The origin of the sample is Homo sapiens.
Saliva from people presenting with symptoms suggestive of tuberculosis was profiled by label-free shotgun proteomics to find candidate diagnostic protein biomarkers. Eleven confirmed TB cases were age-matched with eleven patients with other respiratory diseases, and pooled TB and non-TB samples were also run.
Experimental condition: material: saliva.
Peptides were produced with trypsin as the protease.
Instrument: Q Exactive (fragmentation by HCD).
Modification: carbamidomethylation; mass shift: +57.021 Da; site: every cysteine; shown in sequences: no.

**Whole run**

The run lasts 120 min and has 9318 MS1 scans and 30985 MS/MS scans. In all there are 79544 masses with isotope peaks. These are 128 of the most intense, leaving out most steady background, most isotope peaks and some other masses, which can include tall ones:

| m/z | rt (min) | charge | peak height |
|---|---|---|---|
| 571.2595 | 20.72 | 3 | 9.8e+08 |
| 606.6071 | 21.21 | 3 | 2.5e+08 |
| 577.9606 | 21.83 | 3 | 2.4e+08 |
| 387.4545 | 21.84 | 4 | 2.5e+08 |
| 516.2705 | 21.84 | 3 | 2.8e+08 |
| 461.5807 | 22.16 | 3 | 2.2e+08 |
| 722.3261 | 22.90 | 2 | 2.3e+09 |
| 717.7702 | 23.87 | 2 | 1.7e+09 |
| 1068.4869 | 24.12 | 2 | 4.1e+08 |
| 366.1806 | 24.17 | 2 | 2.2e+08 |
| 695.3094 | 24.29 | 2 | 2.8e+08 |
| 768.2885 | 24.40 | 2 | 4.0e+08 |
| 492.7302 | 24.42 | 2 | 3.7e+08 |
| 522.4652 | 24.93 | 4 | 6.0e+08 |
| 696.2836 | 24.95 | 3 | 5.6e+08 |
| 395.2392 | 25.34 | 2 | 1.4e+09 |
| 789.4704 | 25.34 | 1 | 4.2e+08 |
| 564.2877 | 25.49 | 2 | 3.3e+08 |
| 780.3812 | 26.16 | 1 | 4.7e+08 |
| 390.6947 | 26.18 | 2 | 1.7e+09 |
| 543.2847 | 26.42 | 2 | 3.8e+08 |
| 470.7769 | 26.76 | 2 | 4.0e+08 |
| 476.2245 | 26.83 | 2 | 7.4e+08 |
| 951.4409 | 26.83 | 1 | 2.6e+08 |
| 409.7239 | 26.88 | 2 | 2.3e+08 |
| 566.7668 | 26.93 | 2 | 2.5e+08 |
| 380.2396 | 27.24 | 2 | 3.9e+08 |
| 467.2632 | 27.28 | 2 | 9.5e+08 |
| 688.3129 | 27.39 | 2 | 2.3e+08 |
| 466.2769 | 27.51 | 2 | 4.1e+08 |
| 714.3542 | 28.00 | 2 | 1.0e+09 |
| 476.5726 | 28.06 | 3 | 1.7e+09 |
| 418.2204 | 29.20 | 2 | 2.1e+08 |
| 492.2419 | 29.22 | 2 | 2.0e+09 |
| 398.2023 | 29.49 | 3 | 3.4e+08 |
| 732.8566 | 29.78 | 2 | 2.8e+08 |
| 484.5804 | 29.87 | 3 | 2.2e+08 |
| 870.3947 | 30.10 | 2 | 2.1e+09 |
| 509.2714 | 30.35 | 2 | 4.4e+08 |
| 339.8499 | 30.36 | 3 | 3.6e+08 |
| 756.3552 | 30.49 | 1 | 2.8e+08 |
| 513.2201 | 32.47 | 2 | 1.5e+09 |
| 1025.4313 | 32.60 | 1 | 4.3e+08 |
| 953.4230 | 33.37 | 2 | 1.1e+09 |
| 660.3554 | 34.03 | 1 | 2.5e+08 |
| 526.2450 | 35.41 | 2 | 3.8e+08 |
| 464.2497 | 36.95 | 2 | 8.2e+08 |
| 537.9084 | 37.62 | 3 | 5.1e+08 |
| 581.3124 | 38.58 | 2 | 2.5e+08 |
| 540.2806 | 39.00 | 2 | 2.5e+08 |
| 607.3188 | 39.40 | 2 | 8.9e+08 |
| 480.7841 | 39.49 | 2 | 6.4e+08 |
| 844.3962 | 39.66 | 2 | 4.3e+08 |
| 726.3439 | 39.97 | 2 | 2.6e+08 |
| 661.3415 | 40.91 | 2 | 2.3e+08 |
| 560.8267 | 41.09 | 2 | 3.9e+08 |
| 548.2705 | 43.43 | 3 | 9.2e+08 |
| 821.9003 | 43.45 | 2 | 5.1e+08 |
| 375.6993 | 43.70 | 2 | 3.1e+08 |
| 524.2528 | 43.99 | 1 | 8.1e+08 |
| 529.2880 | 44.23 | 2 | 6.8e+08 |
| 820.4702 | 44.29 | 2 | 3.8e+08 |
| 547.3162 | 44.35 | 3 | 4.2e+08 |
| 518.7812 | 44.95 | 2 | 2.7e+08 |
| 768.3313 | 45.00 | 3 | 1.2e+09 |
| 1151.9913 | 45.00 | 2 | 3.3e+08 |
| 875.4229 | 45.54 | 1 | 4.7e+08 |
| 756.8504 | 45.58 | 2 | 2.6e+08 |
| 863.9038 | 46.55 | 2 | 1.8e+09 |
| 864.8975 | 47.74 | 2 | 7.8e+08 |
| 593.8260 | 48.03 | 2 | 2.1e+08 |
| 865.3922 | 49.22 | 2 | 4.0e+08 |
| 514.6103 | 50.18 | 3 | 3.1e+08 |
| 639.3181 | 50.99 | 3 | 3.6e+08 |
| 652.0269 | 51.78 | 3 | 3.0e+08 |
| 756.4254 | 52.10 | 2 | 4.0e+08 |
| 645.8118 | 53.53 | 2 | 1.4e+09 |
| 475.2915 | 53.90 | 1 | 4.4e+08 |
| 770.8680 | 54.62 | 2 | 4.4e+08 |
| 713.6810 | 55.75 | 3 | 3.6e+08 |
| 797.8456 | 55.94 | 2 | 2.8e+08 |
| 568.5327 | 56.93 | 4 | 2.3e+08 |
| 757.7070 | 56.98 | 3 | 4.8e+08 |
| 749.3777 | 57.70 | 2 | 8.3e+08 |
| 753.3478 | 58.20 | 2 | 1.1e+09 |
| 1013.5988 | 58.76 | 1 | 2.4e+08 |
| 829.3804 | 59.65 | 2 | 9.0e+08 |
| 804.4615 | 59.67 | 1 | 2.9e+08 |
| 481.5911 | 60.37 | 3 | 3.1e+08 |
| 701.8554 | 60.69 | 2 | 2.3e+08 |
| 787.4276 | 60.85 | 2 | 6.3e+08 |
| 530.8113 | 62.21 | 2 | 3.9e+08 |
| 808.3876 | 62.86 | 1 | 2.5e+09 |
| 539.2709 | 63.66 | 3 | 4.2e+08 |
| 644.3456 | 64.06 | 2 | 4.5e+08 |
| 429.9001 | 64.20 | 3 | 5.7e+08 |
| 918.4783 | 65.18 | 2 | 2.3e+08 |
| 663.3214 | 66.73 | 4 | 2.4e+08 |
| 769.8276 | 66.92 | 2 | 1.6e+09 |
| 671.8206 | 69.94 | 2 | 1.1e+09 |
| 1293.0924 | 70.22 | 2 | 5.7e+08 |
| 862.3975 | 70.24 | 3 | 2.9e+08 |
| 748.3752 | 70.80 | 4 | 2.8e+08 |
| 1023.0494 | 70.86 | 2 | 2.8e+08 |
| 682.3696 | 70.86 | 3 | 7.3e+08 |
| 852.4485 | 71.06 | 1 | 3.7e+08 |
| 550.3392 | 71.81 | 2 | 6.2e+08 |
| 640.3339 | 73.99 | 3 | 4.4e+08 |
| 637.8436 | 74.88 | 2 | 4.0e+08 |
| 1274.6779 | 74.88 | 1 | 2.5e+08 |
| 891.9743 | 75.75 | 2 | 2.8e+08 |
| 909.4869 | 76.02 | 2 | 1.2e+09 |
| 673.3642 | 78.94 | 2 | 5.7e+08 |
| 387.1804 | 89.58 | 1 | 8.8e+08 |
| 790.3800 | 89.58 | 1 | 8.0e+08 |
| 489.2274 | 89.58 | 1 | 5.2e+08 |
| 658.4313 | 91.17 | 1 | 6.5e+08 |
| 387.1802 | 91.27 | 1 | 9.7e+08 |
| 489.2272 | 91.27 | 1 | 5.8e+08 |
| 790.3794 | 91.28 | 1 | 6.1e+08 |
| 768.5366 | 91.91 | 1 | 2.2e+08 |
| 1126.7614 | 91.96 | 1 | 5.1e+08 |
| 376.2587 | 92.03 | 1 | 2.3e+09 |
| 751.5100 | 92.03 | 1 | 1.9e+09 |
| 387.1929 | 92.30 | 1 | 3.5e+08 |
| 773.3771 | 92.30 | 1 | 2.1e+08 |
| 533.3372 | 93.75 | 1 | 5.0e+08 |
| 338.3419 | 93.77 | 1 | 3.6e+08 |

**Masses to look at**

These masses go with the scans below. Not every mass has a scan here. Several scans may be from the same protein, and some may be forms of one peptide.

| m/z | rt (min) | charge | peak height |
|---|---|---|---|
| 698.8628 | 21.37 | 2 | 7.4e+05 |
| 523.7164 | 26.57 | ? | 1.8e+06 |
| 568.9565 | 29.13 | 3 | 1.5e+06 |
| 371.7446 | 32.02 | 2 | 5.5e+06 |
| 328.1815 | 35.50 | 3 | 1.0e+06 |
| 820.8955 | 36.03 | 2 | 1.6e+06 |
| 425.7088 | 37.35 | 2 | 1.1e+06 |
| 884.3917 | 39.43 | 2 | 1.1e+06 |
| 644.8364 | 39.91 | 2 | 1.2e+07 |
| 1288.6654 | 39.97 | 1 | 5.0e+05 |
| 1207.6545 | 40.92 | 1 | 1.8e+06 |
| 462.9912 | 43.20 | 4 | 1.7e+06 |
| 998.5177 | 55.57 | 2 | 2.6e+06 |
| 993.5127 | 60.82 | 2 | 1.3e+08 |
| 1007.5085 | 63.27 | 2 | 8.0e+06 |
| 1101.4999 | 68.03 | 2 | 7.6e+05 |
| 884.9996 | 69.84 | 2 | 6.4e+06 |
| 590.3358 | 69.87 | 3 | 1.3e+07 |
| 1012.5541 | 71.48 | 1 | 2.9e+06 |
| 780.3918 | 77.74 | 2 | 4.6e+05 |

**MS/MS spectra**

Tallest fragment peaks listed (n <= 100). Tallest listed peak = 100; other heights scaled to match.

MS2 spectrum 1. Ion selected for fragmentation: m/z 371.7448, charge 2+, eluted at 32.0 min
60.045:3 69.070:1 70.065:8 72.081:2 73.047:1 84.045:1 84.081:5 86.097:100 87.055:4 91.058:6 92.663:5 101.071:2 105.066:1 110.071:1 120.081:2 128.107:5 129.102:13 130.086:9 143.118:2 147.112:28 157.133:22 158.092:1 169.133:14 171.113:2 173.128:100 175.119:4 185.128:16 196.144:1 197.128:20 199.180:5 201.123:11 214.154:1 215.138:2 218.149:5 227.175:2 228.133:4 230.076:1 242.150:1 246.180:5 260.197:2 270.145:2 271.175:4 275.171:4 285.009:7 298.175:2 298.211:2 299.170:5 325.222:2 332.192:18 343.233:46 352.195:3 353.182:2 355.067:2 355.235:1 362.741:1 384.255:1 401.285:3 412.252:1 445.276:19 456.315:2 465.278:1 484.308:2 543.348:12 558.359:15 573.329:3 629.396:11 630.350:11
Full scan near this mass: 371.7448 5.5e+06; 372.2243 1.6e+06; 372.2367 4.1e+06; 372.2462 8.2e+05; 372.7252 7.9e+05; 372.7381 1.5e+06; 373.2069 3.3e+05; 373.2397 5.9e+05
Ions assigned: 147.112 y1 +K, 218.149 y2 +A, 275.171 y3 +G, 332.192 y4 +G, 445.276 y5 +L, 558.359 y6 +I, 629.396 y7 +A, 185.128 b2 +LA, 298.211 b3 +I, 129.102 y1-H2O, 130.086 y1-NH3, 201.123 y2-NH3, 157.133 a2, 362.741 p-H2O²⁺, 143.118 int LG-CO, 171.113 int LG, 199.180 int IL-CO, 227.175 int IL, 228.133 int LGG, 299.170 int LGGA, 355.235 int AILG, 84.081 K-NH3 immonium, 86.097 L/I immonium
Rank 1: LAILGGAK
Posterior probability: 99%

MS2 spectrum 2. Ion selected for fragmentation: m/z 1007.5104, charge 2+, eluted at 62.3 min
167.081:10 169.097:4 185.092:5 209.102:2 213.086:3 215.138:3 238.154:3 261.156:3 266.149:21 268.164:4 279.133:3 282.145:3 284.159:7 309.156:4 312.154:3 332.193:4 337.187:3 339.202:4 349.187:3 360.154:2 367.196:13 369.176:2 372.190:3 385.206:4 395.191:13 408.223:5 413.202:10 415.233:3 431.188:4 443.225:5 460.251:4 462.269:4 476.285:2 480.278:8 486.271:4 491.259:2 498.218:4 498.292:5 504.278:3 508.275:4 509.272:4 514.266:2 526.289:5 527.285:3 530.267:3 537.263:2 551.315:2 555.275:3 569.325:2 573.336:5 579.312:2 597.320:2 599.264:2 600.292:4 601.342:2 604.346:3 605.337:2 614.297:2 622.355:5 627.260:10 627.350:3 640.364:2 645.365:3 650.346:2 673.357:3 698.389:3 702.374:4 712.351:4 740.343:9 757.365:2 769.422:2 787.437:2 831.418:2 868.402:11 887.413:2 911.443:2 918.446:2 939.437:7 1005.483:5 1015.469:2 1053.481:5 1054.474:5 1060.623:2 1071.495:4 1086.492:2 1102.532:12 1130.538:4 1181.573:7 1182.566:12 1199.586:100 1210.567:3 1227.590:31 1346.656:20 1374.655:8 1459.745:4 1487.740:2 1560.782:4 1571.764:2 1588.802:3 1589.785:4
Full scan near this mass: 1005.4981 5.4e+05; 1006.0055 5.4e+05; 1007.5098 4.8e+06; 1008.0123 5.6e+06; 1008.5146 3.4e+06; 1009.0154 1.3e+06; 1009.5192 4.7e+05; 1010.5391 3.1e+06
Ions assigned: nothing assigned
Rank 1: unidentified

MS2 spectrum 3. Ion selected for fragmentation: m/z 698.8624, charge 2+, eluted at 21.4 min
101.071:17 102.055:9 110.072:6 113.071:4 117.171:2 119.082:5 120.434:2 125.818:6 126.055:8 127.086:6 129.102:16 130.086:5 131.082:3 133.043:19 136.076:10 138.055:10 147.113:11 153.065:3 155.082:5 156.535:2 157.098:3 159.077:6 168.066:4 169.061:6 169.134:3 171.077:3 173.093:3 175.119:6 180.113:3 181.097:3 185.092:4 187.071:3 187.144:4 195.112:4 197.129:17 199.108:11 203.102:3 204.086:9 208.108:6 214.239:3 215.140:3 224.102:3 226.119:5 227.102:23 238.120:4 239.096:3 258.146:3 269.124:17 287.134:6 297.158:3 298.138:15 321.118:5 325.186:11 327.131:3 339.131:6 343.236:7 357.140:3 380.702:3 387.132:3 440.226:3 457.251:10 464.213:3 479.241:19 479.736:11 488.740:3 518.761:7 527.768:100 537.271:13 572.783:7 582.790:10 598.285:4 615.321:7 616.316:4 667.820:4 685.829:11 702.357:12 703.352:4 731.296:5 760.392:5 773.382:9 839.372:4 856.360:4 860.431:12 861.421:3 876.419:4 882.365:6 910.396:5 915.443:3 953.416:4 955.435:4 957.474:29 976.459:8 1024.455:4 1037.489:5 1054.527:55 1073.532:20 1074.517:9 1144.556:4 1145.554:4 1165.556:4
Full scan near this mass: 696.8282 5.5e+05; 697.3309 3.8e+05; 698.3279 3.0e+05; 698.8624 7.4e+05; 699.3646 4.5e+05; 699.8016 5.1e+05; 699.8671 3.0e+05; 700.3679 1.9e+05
Ions assigned: 175.119 y1 +R, 457.251 y4 +PGQ, 615.321 y6 +GT, 702.357 y7 +S, 773.382 y8 +A, 957.474 y10 +PS, 479.241 y10²⁺, 1054.527 y11 +P, 527.768 y11²⁺, 215.140 b2 +LT, 440.226 y4-NH3, 518.761 y11-H2O²⁺, 1165.556 y12-NH3, 582.790 y12-H2O²⁺, 197.129 b2-H2O, 325.186 b3-H2O, 187.144 a2, 101.071 Q immonium
Rank 1: LTQPPSASGTPGQR
Posterior probability: 99%

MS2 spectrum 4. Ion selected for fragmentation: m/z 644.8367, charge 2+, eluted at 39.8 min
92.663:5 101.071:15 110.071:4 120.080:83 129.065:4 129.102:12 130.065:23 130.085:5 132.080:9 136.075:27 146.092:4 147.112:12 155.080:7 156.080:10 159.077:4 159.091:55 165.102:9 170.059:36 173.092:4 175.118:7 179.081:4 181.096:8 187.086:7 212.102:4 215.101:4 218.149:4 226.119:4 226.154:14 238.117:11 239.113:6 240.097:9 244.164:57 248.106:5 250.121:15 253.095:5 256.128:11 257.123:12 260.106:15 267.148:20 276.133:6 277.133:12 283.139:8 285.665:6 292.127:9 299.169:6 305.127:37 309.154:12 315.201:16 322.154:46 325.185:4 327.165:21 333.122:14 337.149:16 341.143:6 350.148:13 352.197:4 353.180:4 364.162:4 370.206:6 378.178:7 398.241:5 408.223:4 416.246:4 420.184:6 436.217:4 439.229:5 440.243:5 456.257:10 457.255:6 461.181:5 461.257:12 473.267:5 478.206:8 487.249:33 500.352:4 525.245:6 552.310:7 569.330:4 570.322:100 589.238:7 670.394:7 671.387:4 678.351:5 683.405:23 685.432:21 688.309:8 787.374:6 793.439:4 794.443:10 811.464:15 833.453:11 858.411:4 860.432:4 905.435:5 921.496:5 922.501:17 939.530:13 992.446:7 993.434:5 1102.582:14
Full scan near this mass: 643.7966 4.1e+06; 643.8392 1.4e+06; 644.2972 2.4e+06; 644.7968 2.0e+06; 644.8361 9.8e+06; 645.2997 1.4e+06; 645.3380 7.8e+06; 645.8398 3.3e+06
Ions assigned: 147.112 y1 +K, 244.164 y2 +P, 315.201 y3 +A, 416.246 y4 +T, 473.267 y5 +G, 570.322 y6 +P, 285.665 y6²⁺, 683.405 y7 +L, 811.464 y8 +Q, 939.530 y9 +Q, 1102.582 y10 +Y, 350.148 b2 +WY, 478.206 b3 +Q, 129.102 y1-H2O, 130.085 y1-NH3, 226.154 y2-H2O, 398.241 y4-H2O, 552.310 y6-H2O, 794.443 y8-NH3, 922.501 y9-NH3, 461.257 y9-H2O²⁺, 461.181 b3-NH3, 589.238 b4-NH3, 322.154 a2, 238.117 int PGT-H2O, 256.128 int PGT, 327.165 int PGTA, 370.206 int QQL, 420.184 int YQQ, 101.071 Q immonium, 136.075 Y immonium, 159.091 W immonium
Rank 1: WYQQLPGTAPK
Posterior probability: 99%

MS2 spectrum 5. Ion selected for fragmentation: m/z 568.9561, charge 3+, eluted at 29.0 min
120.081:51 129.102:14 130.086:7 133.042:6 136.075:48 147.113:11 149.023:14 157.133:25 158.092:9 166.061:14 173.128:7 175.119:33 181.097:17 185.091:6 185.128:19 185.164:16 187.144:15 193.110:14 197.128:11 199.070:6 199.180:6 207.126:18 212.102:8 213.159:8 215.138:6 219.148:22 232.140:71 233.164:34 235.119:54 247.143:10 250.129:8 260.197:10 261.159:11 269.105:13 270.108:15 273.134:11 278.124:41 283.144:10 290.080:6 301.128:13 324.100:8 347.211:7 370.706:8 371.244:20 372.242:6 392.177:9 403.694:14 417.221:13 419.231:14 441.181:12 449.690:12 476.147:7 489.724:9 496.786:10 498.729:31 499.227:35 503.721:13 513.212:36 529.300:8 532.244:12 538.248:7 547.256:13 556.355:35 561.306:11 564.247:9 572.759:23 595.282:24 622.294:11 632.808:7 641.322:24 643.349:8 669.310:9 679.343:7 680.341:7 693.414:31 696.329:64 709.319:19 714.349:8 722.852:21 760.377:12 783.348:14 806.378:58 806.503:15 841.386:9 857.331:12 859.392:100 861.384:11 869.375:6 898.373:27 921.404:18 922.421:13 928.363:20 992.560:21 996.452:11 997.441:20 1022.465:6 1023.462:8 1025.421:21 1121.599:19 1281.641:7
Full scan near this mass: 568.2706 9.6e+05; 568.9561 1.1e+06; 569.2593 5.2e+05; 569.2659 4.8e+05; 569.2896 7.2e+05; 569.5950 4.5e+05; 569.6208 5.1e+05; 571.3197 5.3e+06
Ions assigned: 175.119 y1 +R, 371.244 y3 +PV, 556.355 y5 +GK, 693.414 y6 +H, 347.211 y6²⁺, 806.503 y7 +L, 992.560 y9 +GE, 496.786 y9²⁺, 1121.599 y10 +E, 561.306 y10²⁺, 1281.641 y11 +C, 641.322 y11²⁺, 722.852 y12²⁺ +Y, 261.159 b2 +IF, 158.092 y1-NH3, 632.808 y11-NH3²⁺, 233.164 a2, 476.147 int CEGE, 120.081 F immonium, 133.042 C(cam) immonium, 136.075 Y immonium
Rank 1: IFYCEGELHGKPVR
Posterior probability: 99%

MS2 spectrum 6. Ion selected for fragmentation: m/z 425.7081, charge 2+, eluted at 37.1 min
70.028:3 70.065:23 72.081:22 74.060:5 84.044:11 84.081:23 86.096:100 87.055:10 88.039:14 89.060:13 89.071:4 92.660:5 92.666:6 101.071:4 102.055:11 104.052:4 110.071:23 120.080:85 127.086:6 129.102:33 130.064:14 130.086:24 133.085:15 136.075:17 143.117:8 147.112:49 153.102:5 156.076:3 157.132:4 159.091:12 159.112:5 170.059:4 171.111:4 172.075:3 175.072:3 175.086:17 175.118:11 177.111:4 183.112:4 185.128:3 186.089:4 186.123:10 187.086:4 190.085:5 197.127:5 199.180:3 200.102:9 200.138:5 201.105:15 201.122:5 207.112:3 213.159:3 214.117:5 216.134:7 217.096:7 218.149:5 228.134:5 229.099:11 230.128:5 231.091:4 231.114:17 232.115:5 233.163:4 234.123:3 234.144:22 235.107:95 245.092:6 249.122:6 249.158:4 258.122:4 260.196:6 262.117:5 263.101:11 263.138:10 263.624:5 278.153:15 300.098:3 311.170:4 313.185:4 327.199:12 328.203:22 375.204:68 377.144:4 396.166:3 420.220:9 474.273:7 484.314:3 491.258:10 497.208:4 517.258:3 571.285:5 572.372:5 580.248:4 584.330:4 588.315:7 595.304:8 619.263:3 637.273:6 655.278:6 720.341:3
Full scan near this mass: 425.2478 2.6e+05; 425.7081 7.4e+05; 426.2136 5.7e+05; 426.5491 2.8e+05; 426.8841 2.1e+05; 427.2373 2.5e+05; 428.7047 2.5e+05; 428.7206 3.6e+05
Ions assigned: 147.112 y1 +K, 278.153 y2 +M, 375.204 y3 +P, 474.273 y4 +V, 588.315 y5 +N, 263.101 b2 +DF, 377.144 b3 +N, 129.102 y1-H2O, 130.086 y1-NH3, 571.285 y5-NH3, 245.092 b2-H2O, 88.039 a1, 235.107 a2, 311.170 int NVP, 70.065 P immonium, 72.081 V immonium, 84.081 K-NH3 immonium, 87.055 N immonium, 104.052 M immonium, 120.080 F immonium
Rank 1: DFNVPMK
Posterior probability: 98%

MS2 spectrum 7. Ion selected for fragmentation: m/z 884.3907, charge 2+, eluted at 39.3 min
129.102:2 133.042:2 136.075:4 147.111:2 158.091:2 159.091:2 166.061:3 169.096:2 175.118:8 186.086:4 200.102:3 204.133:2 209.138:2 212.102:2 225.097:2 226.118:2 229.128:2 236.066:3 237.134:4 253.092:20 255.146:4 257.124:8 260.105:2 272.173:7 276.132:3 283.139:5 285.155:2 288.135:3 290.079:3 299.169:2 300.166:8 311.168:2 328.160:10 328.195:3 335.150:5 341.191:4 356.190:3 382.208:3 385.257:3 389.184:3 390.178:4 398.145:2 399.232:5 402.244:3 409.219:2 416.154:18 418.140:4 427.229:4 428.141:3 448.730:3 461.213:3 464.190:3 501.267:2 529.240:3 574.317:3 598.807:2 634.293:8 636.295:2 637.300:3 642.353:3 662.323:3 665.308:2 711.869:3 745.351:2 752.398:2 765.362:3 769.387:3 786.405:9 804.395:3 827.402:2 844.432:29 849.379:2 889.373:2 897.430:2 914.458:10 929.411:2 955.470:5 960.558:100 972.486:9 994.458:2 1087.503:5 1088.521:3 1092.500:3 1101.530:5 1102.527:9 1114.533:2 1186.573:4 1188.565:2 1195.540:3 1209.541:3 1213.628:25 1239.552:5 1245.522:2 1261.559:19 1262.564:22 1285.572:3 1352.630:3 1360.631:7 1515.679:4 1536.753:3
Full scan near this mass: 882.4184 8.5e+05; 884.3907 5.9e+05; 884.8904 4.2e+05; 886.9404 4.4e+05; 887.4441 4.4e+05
Ions assigned: 147.111 y1 +K, 204.133 y2 +G, 341.191 y3 +H, 769.387 y7, 929.411 y8 +C, 1239.552 y10 +FY, 1352.630 y11 +I, 1515.679 y12 +Y, 253.092 b2 +DH, 416.154 b3 +Y, 529.240 b4 +I, 129.102 y1-H2O, 398.145 b3-H2O, 225.097 a2, 133.042 C(cam) immonium, 136.075 Y immonium
Rank 1: DHYIFYCEGELHGK
Posterior probability: 90%

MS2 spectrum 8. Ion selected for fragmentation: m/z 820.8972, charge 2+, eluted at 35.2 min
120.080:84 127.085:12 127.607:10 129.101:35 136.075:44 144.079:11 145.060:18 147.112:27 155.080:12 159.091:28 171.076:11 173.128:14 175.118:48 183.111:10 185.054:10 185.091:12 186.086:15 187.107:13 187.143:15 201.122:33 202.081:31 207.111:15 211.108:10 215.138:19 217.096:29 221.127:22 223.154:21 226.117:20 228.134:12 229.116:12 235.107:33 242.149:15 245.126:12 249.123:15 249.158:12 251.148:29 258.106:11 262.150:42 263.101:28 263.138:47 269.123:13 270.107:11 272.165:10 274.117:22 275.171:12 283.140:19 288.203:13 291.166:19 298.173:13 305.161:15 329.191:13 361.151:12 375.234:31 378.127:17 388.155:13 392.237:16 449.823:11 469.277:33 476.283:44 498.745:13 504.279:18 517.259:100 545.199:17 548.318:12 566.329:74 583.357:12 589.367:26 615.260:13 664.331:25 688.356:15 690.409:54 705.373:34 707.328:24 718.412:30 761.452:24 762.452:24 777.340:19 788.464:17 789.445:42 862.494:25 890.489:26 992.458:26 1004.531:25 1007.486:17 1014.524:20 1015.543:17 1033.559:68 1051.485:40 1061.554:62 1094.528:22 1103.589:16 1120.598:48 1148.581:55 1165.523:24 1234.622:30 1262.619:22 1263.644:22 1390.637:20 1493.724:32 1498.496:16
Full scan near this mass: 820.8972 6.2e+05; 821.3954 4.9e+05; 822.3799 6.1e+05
Ions assigned: 175.118 y1 +R, 262.150 y2 +S, 375.234 y3 +I, 476.283 y4 +T, 589.367 y5 +L, 718.412 y6 +T[Formyl], 789.445 y7 +A, 890.489 y8 +T, 1004.531 y9 +N, 1061.554 y10 +G, 1148.581 y11 +S, 1262.619 y12 +N, 1493.724 y15 +SGS, 235.107 b2 +FS, 1165.523 b12, 245.126 y2-NH3, 217.096 b2-H2O, 274.117 b3-H2O, 361.151 b4-H2O, 207.111 a2, 120.080 F immonium
Rank 1: FSGSNSGNTAT[Formyl]LTISR
Posterior probability: 40%
Could also be: FSGSNSGNT[Formyl]ATLTISR 40%
Positional isomers that this scan does not fully resolve.

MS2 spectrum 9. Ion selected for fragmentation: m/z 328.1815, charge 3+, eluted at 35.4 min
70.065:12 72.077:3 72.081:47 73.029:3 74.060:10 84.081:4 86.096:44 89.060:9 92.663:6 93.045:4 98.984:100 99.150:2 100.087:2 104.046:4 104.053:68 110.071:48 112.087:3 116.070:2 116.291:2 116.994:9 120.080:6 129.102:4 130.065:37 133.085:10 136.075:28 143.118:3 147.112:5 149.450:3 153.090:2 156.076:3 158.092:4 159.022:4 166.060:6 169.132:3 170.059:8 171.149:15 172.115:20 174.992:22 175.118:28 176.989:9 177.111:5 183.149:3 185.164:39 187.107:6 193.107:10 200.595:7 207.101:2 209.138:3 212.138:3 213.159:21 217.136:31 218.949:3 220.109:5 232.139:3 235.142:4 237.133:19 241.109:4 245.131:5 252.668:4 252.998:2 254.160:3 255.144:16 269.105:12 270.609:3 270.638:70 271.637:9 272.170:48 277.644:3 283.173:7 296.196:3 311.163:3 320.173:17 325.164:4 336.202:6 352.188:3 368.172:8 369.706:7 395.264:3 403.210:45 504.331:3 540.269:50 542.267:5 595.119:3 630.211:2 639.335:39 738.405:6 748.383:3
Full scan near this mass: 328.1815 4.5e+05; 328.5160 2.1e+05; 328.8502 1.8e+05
Ions assigned: 175.118 y1 +R, 272.170 y2 +P, 403.210 y3 +M, 540.269 y4 +H, 270.638 y4²⁺, 639.335 y5 +V, 320.173 y5²⁺, 738.405 y6 +V, 369.706 y6²⁺, 245.131 b2 +ML, 158.092 y1-NH3, 254.160 y2-H2O, 255.144 y2-NH3, 217.136 a2, 185.164 int LV-CO, 209.138 int VH-CO, 213.159 int LV, 237.133 int VH, 241.109 int HM-CO, 269.105 int HM, 336.202 int VVH, 368.172 int VHM, 70.065 P immonium, 72.081 V immonium, 86.096 L/I immonium, 104.053 M immonium, 110.071 H immonium, 112.087 R-NH3 immonium
Rank 1: MLVVHMPR
Posterior probability: 99%

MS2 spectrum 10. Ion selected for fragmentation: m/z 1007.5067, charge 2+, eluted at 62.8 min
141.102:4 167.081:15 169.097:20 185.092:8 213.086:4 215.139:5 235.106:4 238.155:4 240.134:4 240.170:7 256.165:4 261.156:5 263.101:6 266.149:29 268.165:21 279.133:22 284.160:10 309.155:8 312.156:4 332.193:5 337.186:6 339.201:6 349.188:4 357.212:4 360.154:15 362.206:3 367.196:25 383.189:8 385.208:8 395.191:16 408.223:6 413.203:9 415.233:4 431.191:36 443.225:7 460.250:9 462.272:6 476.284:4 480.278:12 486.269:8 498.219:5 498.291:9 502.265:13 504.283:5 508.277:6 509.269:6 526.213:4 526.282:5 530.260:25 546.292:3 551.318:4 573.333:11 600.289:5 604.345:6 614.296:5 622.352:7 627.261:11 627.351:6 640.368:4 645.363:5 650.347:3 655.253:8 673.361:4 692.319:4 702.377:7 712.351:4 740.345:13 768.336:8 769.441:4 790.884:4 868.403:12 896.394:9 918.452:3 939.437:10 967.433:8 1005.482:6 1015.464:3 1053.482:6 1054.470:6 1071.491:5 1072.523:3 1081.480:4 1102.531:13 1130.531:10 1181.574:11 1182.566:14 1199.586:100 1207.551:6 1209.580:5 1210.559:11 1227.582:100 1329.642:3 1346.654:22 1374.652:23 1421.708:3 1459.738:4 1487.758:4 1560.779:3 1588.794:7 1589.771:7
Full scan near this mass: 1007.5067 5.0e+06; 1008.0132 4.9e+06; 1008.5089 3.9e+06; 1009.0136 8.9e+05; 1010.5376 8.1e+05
Ions assigned: nothing assigned
Rank 1: unidentified

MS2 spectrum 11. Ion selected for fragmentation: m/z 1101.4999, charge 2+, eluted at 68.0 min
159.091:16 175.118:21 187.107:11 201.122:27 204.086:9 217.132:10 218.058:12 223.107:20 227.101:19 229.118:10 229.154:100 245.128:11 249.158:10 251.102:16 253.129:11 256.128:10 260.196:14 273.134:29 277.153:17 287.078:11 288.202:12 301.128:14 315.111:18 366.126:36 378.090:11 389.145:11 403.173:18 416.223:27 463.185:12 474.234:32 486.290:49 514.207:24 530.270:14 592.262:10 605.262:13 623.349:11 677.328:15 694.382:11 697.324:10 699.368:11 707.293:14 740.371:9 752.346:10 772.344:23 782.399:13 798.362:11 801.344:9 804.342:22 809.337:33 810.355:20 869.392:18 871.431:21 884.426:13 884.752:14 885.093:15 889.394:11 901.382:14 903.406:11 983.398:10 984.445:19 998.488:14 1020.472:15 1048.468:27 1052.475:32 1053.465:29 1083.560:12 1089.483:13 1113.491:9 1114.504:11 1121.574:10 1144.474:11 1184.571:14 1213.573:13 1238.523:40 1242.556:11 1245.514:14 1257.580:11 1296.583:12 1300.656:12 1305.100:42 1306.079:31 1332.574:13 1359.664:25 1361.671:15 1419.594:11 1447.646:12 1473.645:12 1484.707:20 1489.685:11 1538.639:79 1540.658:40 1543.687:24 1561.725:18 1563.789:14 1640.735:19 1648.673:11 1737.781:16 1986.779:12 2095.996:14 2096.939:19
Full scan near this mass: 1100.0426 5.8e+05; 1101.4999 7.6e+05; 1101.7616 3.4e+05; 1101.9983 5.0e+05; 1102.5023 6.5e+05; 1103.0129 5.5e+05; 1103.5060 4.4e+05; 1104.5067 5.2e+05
Ions assigned: 740.371 y6, 1089.483 y9 +PDH, 1543.687 y13, 772.344 y13²⁺, 1640.735 y14 +P, 1737.781 y15 +P, 869.392 y15²⁺, 251.102 b2 +SY, 366.126 b3 +D, 984.445 b9, 1113.491 b10 +E, 229.118 y2-NH3, 1332.574 y11-NH3, 2096.939 y18-H2O, 223.107 a2, 1114.504 b10 M+1
Rank 1: SYDVPPPPMEPDHPFYSNI
Posterior probability: 85%

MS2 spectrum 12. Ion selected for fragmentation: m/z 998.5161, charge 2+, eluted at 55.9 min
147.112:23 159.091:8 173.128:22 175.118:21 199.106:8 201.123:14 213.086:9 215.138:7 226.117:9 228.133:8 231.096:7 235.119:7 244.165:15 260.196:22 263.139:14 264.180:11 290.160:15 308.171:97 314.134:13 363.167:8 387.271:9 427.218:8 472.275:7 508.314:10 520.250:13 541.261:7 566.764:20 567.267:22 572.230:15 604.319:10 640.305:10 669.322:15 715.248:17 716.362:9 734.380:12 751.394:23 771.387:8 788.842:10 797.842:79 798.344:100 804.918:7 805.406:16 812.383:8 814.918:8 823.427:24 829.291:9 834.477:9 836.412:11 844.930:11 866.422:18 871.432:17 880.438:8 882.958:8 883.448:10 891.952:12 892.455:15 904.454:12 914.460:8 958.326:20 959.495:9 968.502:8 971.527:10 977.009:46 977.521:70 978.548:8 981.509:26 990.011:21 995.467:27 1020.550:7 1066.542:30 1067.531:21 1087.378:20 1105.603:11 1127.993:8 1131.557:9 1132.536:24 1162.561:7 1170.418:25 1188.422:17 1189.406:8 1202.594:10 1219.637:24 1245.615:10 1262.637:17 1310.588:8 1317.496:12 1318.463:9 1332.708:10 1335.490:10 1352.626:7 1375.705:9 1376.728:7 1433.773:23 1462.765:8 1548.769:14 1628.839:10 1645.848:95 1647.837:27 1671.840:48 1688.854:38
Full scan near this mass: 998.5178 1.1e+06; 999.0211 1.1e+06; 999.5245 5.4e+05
Ions assigned: 175.118 y1 +R, 387.271 y3 +LV, 834.477 y6 +FK[Carbamyl]E, 1020.550 y8 +GE, 1262.637 y10 +NQ, 1688.854 y14, 844.930 y14²⁺, 308.171 b3 +LGH, 520.250 b5 +PD, 734.380 b7 +TL, 1245.615 y10-NH3, 1671.840 y14-NH3, 836.412 y14-NH3²⁺, 904.454 y15-H2O²⁺, 290.160 b3-H2O, 314.134 int PDT, 427.218 int PDTL, 541.261 int PDTLN, 669.322 int PDTLNQ
Rank 1: LGHPDTLNQGEFK[Carbamyl]ELVR
Posterior probability: 35%

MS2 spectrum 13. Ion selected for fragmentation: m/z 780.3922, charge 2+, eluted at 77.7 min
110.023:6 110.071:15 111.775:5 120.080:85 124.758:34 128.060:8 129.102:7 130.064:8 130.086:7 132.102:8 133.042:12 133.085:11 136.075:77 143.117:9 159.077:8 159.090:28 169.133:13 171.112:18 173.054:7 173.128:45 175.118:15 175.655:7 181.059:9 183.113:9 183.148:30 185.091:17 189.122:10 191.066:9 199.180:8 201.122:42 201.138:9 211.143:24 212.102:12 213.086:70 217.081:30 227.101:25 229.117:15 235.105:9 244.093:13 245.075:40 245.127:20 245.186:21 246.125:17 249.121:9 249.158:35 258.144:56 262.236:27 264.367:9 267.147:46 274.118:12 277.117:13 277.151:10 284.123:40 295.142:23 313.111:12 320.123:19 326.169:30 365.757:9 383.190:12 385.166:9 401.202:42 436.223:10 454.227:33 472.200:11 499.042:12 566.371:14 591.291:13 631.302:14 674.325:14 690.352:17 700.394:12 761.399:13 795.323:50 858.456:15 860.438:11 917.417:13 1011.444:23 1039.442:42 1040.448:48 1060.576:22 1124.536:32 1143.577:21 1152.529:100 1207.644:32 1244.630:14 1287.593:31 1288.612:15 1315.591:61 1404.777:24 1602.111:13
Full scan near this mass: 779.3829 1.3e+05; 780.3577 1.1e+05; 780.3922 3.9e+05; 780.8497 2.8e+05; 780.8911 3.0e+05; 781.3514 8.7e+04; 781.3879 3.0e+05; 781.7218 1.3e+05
Ions assigned: 132.102 y1 +I, 245.186 y2 +I, 245.075 b2 +DE, 472.200 b4 +LN, 795.323 b7 +ADH, 1039.442 b9 +PF, 1152.529 b10 +I, 1315.591 b11 +Y, 217.081 a2, 1011.444 a9, 1124.536 a10, 1287.593 a11, 110.071 H immonium, 120.080 F immonium, 136.075 Y immonium, 1040.448 b9 M+1
Rank 1: DELNADHPFIYII
Posterior probability: 99%

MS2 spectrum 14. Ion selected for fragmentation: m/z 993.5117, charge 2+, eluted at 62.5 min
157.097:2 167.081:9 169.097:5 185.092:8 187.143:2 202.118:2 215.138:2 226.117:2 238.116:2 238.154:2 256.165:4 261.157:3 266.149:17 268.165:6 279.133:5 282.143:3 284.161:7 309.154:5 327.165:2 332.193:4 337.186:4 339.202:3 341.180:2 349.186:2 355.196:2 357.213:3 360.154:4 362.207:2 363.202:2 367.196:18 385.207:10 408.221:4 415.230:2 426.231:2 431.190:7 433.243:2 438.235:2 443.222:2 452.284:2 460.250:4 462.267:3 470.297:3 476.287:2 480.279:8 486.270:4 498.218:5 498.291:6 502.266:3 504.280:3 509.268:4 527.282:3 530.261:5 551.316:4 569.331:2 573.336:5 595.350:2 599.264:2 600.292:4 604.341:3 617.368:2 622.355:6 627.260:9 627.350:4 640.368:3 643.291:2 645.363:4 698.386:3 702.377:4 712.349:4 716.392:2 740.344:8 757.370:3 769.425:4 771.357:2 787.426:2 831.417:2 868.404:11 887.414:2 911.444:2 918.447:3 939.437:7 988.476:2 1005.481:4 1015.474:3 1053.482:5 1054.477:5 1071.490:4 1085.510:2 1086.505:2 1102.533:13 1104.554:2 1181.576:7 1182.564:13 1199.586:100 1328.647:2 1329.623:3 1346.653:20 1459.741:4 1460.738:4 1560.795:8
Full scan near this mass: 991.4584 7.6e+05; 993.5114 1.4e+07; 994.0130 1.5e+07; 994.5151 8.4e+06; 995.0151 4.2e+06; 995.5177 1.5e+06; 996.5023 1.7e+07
Ions assigned: 261.157 y2 +NK, 332.193 y3 +A, 460.250 y4 +Q, 573.336 y5 +L, 702.377 y6 +E, 831.417 y7 +E, 918.447 y8 +S, 1005.481 y9 +S, 1102.533 y10 +P, 1199.586 y11 +P, 600.292 y11²⁺, 1346.653 y12 +F, 1459.741 y13 +L, 1560.795 y14 +T, 327.165 b4, 426.231 b5 +V, 527.282 b6 +T, 640.368 b7 +L, 787.426 b8 +F, 443.222 y4-NH3, 1085.510 y10-NH3, 1181.576 y11-H2O, 1182.564 y11-NH3, 1328.647 y12-H2O, 1329.623 y12-NH3, 309.154 b4-H2O, 408.221 b5-H2O, 509.268 b6-H2O, 622.355 b7-H2O, 769.425 b8-H2O, 157.097 int PS-CO, 167.081 int PS-H2O, 169.097 int AP, 185.092 int PS, 187.143 int TL-CO, 215.138 int TL, 266.149 int PSV-H2O, 282.143 int PPS, 284.161 int PSV, 355.196 int APSV, 362.207 int TLF, 385.207 int PSVT, 498.218 int PPSSE, 498.291 int PSVTL, 627.260 int PPSSEE, 643.291 int PSSEEL, 645.363 int PSVTLF, 1086.505 y10-NH3 M+1, 1460.738 y13 M+1
Rank 1: AAPSVTLFPPSSEELQANK
Posterior probability: 99%

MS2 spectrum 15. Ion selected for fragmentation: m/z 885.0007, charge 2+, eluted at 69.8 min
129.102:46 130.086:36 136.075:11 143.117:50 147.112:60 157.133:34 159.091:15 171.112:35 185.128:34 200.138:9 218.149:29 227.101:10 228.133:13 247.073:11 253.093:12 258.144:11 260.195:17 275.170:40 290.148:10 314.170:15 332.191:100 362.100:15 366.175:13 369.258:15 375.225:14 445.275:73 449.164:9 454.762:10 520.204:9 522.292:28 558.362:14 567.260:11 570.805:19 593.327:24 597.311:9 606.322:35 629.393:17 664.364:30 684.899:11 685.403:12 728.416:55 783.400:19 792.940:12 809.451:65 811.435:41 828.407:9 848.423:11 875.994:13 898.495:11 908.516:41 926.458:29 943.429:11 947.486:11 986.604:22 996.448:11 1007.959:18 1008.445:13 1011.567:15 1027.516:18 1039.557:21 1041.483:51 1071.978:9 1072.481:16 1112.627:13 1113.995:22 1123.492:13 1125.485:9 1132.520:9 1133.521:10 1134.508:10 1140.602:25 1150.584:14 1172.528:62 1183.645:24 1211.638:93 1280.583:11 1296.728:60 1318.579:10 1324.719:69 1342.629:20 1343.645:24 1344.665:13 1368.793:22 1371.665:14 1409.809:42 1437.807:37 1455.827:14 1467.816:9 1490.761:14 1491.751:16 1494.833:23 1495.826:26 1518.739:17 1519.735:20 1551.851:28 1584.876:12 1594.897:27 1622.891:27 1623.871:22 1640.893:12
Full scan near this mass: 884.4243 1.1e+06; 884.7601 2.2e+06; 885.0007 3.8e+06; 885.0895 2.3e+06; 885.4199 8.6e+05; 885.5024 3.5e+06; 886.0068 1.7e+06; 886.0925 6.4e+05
Against scan 1, this peptide measures about 1026.51 Da heavier. Recurring here: that scan's y1, y2, y3, y4, y5, y6 and y7. Shifted by that mass: scan 1's b2 to 1211.638 (b11 here), b3 to 1324.719 (b12 here).
Ions assigned: 147.112 y1 +K, 218.149 y2 +A, 275.170 y3 +G, 332.191 y4 +G, 445.275 y5 +L, 558.362 y6 +I, 629.393 y7 +A, 986.604 y10 +PFL, 1368.793 y13 +PER, 684.899 y13²⁺, 1455.827 y14 +S, 728.416 y14²⁺, 1584.876 y15 +E, 792.940 y15²⁺, 185.128 b2 +AL, 314.170 b3 +E, 783.400 b7, 1027.516 b9 +PF, 1140.602 b10 +L, 570.805 b10²⁺, 1211.638 b11 +A, 606.322 b11²⁺, 1324.719 b12 +I, 1437.807 b13 +L, 1494.833 b14 +G, 1551.851 b15 +G, 1622.891 b16 +A, 129.102 y1-H2O, 130.086 y1-NH3, 200.138 y2-H2O, 258.144 y3-NH3, 597.311 b11-H2O²⁺, 157.133 a2, 1183.645 a11, 1296.728 a12, 1409.809 a13, 1594.897 a16, 875.994 p-H2O²⁺, 143.117 int LG-CO, 171.112 int LG, 227.101 int PE, 228.133 int LGG, 685.403 y13²⁺ M+1, 1495.826 b14 M+1
Rank 1: ALESPERPFLAILGGAK
Posterior probability: 99%
Probable co-eluting peptide: LVRPEVDVMCTAFHDNEETFLK, charge 3, m/z 884.09; its peaks: 260.195 y2, 369.258 b3, 809.451 b7, 908.516 b8, 1039.557 b9, 1132.520 y9, 1371.665 b12, 1518.739 b13

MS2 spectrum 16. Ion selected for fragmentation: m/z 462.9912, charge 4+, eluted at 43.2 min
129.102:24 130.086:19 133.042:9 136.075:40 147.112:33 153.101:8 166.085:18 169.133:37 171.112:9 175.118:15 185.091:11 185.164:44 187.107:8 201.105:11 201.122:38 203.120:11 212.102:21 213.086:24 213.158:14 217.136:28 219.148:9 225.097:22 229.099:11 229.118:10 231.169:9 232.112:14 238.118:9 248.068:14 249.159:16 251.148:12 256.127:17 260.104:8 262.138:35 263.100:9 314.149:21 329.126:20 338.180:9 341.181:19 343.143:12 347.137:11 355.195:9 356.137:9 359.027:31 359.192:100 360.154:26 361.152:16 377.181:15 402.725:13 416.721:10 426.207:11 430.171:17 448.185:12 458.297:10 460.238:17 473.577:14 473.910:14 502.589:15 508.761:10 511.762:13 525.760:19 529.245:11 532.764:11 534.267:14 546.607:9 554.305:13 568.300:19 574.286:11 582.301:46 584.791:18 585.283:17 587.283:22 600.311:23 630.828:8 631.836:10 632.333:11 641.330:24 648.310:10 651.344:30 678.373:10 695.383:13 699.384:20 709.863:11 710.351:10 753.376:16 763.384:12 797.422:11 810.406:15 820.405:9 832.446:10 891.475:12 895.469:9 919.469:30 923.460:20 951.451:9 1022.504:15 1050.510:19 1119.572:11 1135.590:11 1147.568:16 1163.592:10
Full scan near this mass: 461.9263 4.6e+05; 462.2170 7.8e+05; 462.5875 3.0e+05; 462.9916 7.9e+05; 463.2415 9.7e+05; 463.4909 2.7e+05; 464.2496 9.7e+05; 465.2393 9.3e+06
Ions assigned: 147.112 y1 +K, 262.138 y2 +D, 359.192 y3 +P, 587.283 y5 +PM, 584.791 y11²⁺, 641.330 y12²⁺ +L, 709.863 y13²⁺ +H, 473.577 y13³⁺, 753.376 y14²⁺ +S, 502.589 y14³⁺, 213.158 b2 +VL, 1163.592 b11, 582.301 b11²⁺, 631.836 b12²⁺ +V, 129.102 y1-H2O, 130.086 y1-NH3, 341.181 y3-H2O, 632.333 y12-H2O²⁺, 185.164 a2, 338.180 int SHL, 356.137 int MSH, 426.207 int GRPD, 473.910 y13³⁺ M+1
Rank 1: VLMSHLGRPDGVPMPDK
Posterior probability: 99%

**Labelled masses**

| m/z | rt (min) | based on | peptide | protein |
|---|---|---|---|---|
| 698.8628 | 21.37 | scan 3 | LTQPPSASGTPGQR | IGLV1-44 (or a close relative) |
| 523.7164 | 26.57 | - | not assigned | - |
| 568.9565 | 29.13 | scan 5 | IFYCEGELHGKPVR | LCN1 |
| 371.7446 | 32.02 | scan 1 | LAILGGAK | PGK1 (or a close relative) |
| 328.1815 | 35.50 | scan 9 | MLVVHMPR | SERPINC1 |
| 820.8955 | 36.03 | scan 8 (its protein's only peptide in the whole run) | FSGSNSGNTAT[Formyl]LTISR (only a guess) | IGLV3-9 (or a close relative), if the peptide is right (rests on one peptide) |
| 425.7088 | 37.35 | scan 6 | DFNVPMK | PGK1 (or a close relative) |
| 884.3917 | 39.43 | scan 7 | DHYIFYCEGELHGK | LCN1 |
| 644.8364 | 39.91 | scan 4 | WYQQLPGTAPK | IGLV1-44 (or a close relative) |
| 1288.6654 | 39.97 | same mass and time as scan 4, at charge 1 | WYQQLPGTAPK | IGLV1-44 (or a close relative) |
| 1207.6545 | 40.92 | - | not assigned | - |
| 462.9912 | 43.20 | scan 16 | VLMSHLGRPDGVPMPDK | PGK1 (or a close relative) |
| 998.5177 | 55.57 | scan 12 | LGHPDTLNQGEFK[Carbamyl]ELVR (only a guess) | S100A9, if the peptide is right |
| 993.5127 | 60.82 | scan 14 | AAPSVTLFPPSSEELQANK | IGLC2 (or a close relative) |
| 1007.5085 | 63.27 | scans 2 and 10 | not assigned | - |
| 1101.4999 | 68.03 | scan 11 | SYDVPPPPMEPDHPFYSNI | PGAM1 (or a close relative) |
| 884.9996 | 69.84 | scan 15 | ALESPERPFLAILGGAK | PGK1 |
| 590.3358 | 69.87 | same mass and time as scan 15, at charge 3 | ALESPERPFLAILGGAK | PGK1 |
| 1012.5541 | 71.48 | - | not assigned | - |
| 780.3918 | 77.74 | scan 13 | DELNADHPFIYII | SERPINB5 |

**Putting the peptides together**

- Scans 1, 6, 15 and 16: 4 peptides of Phosphoglycerate kinase 1 (PGK1, P00558). These scans cover residues 24-30, 59-75 and 200-216 of its 417 residues. 3 of the peptides could also come from a close relative.
- Scans 3 and 4: 2 peptides of Immunoglobulin lambda variable 1-44 (IGLV1-44, P01699). These scans cover residues 23-36 and 55-65 of its 117 residues. Each could also come from a close relative.
- Scans 5 and 7: 2 peptides of Lipocalin-1 (LCN1, P31025). These scans cover residues 113-129 of its 176 residues.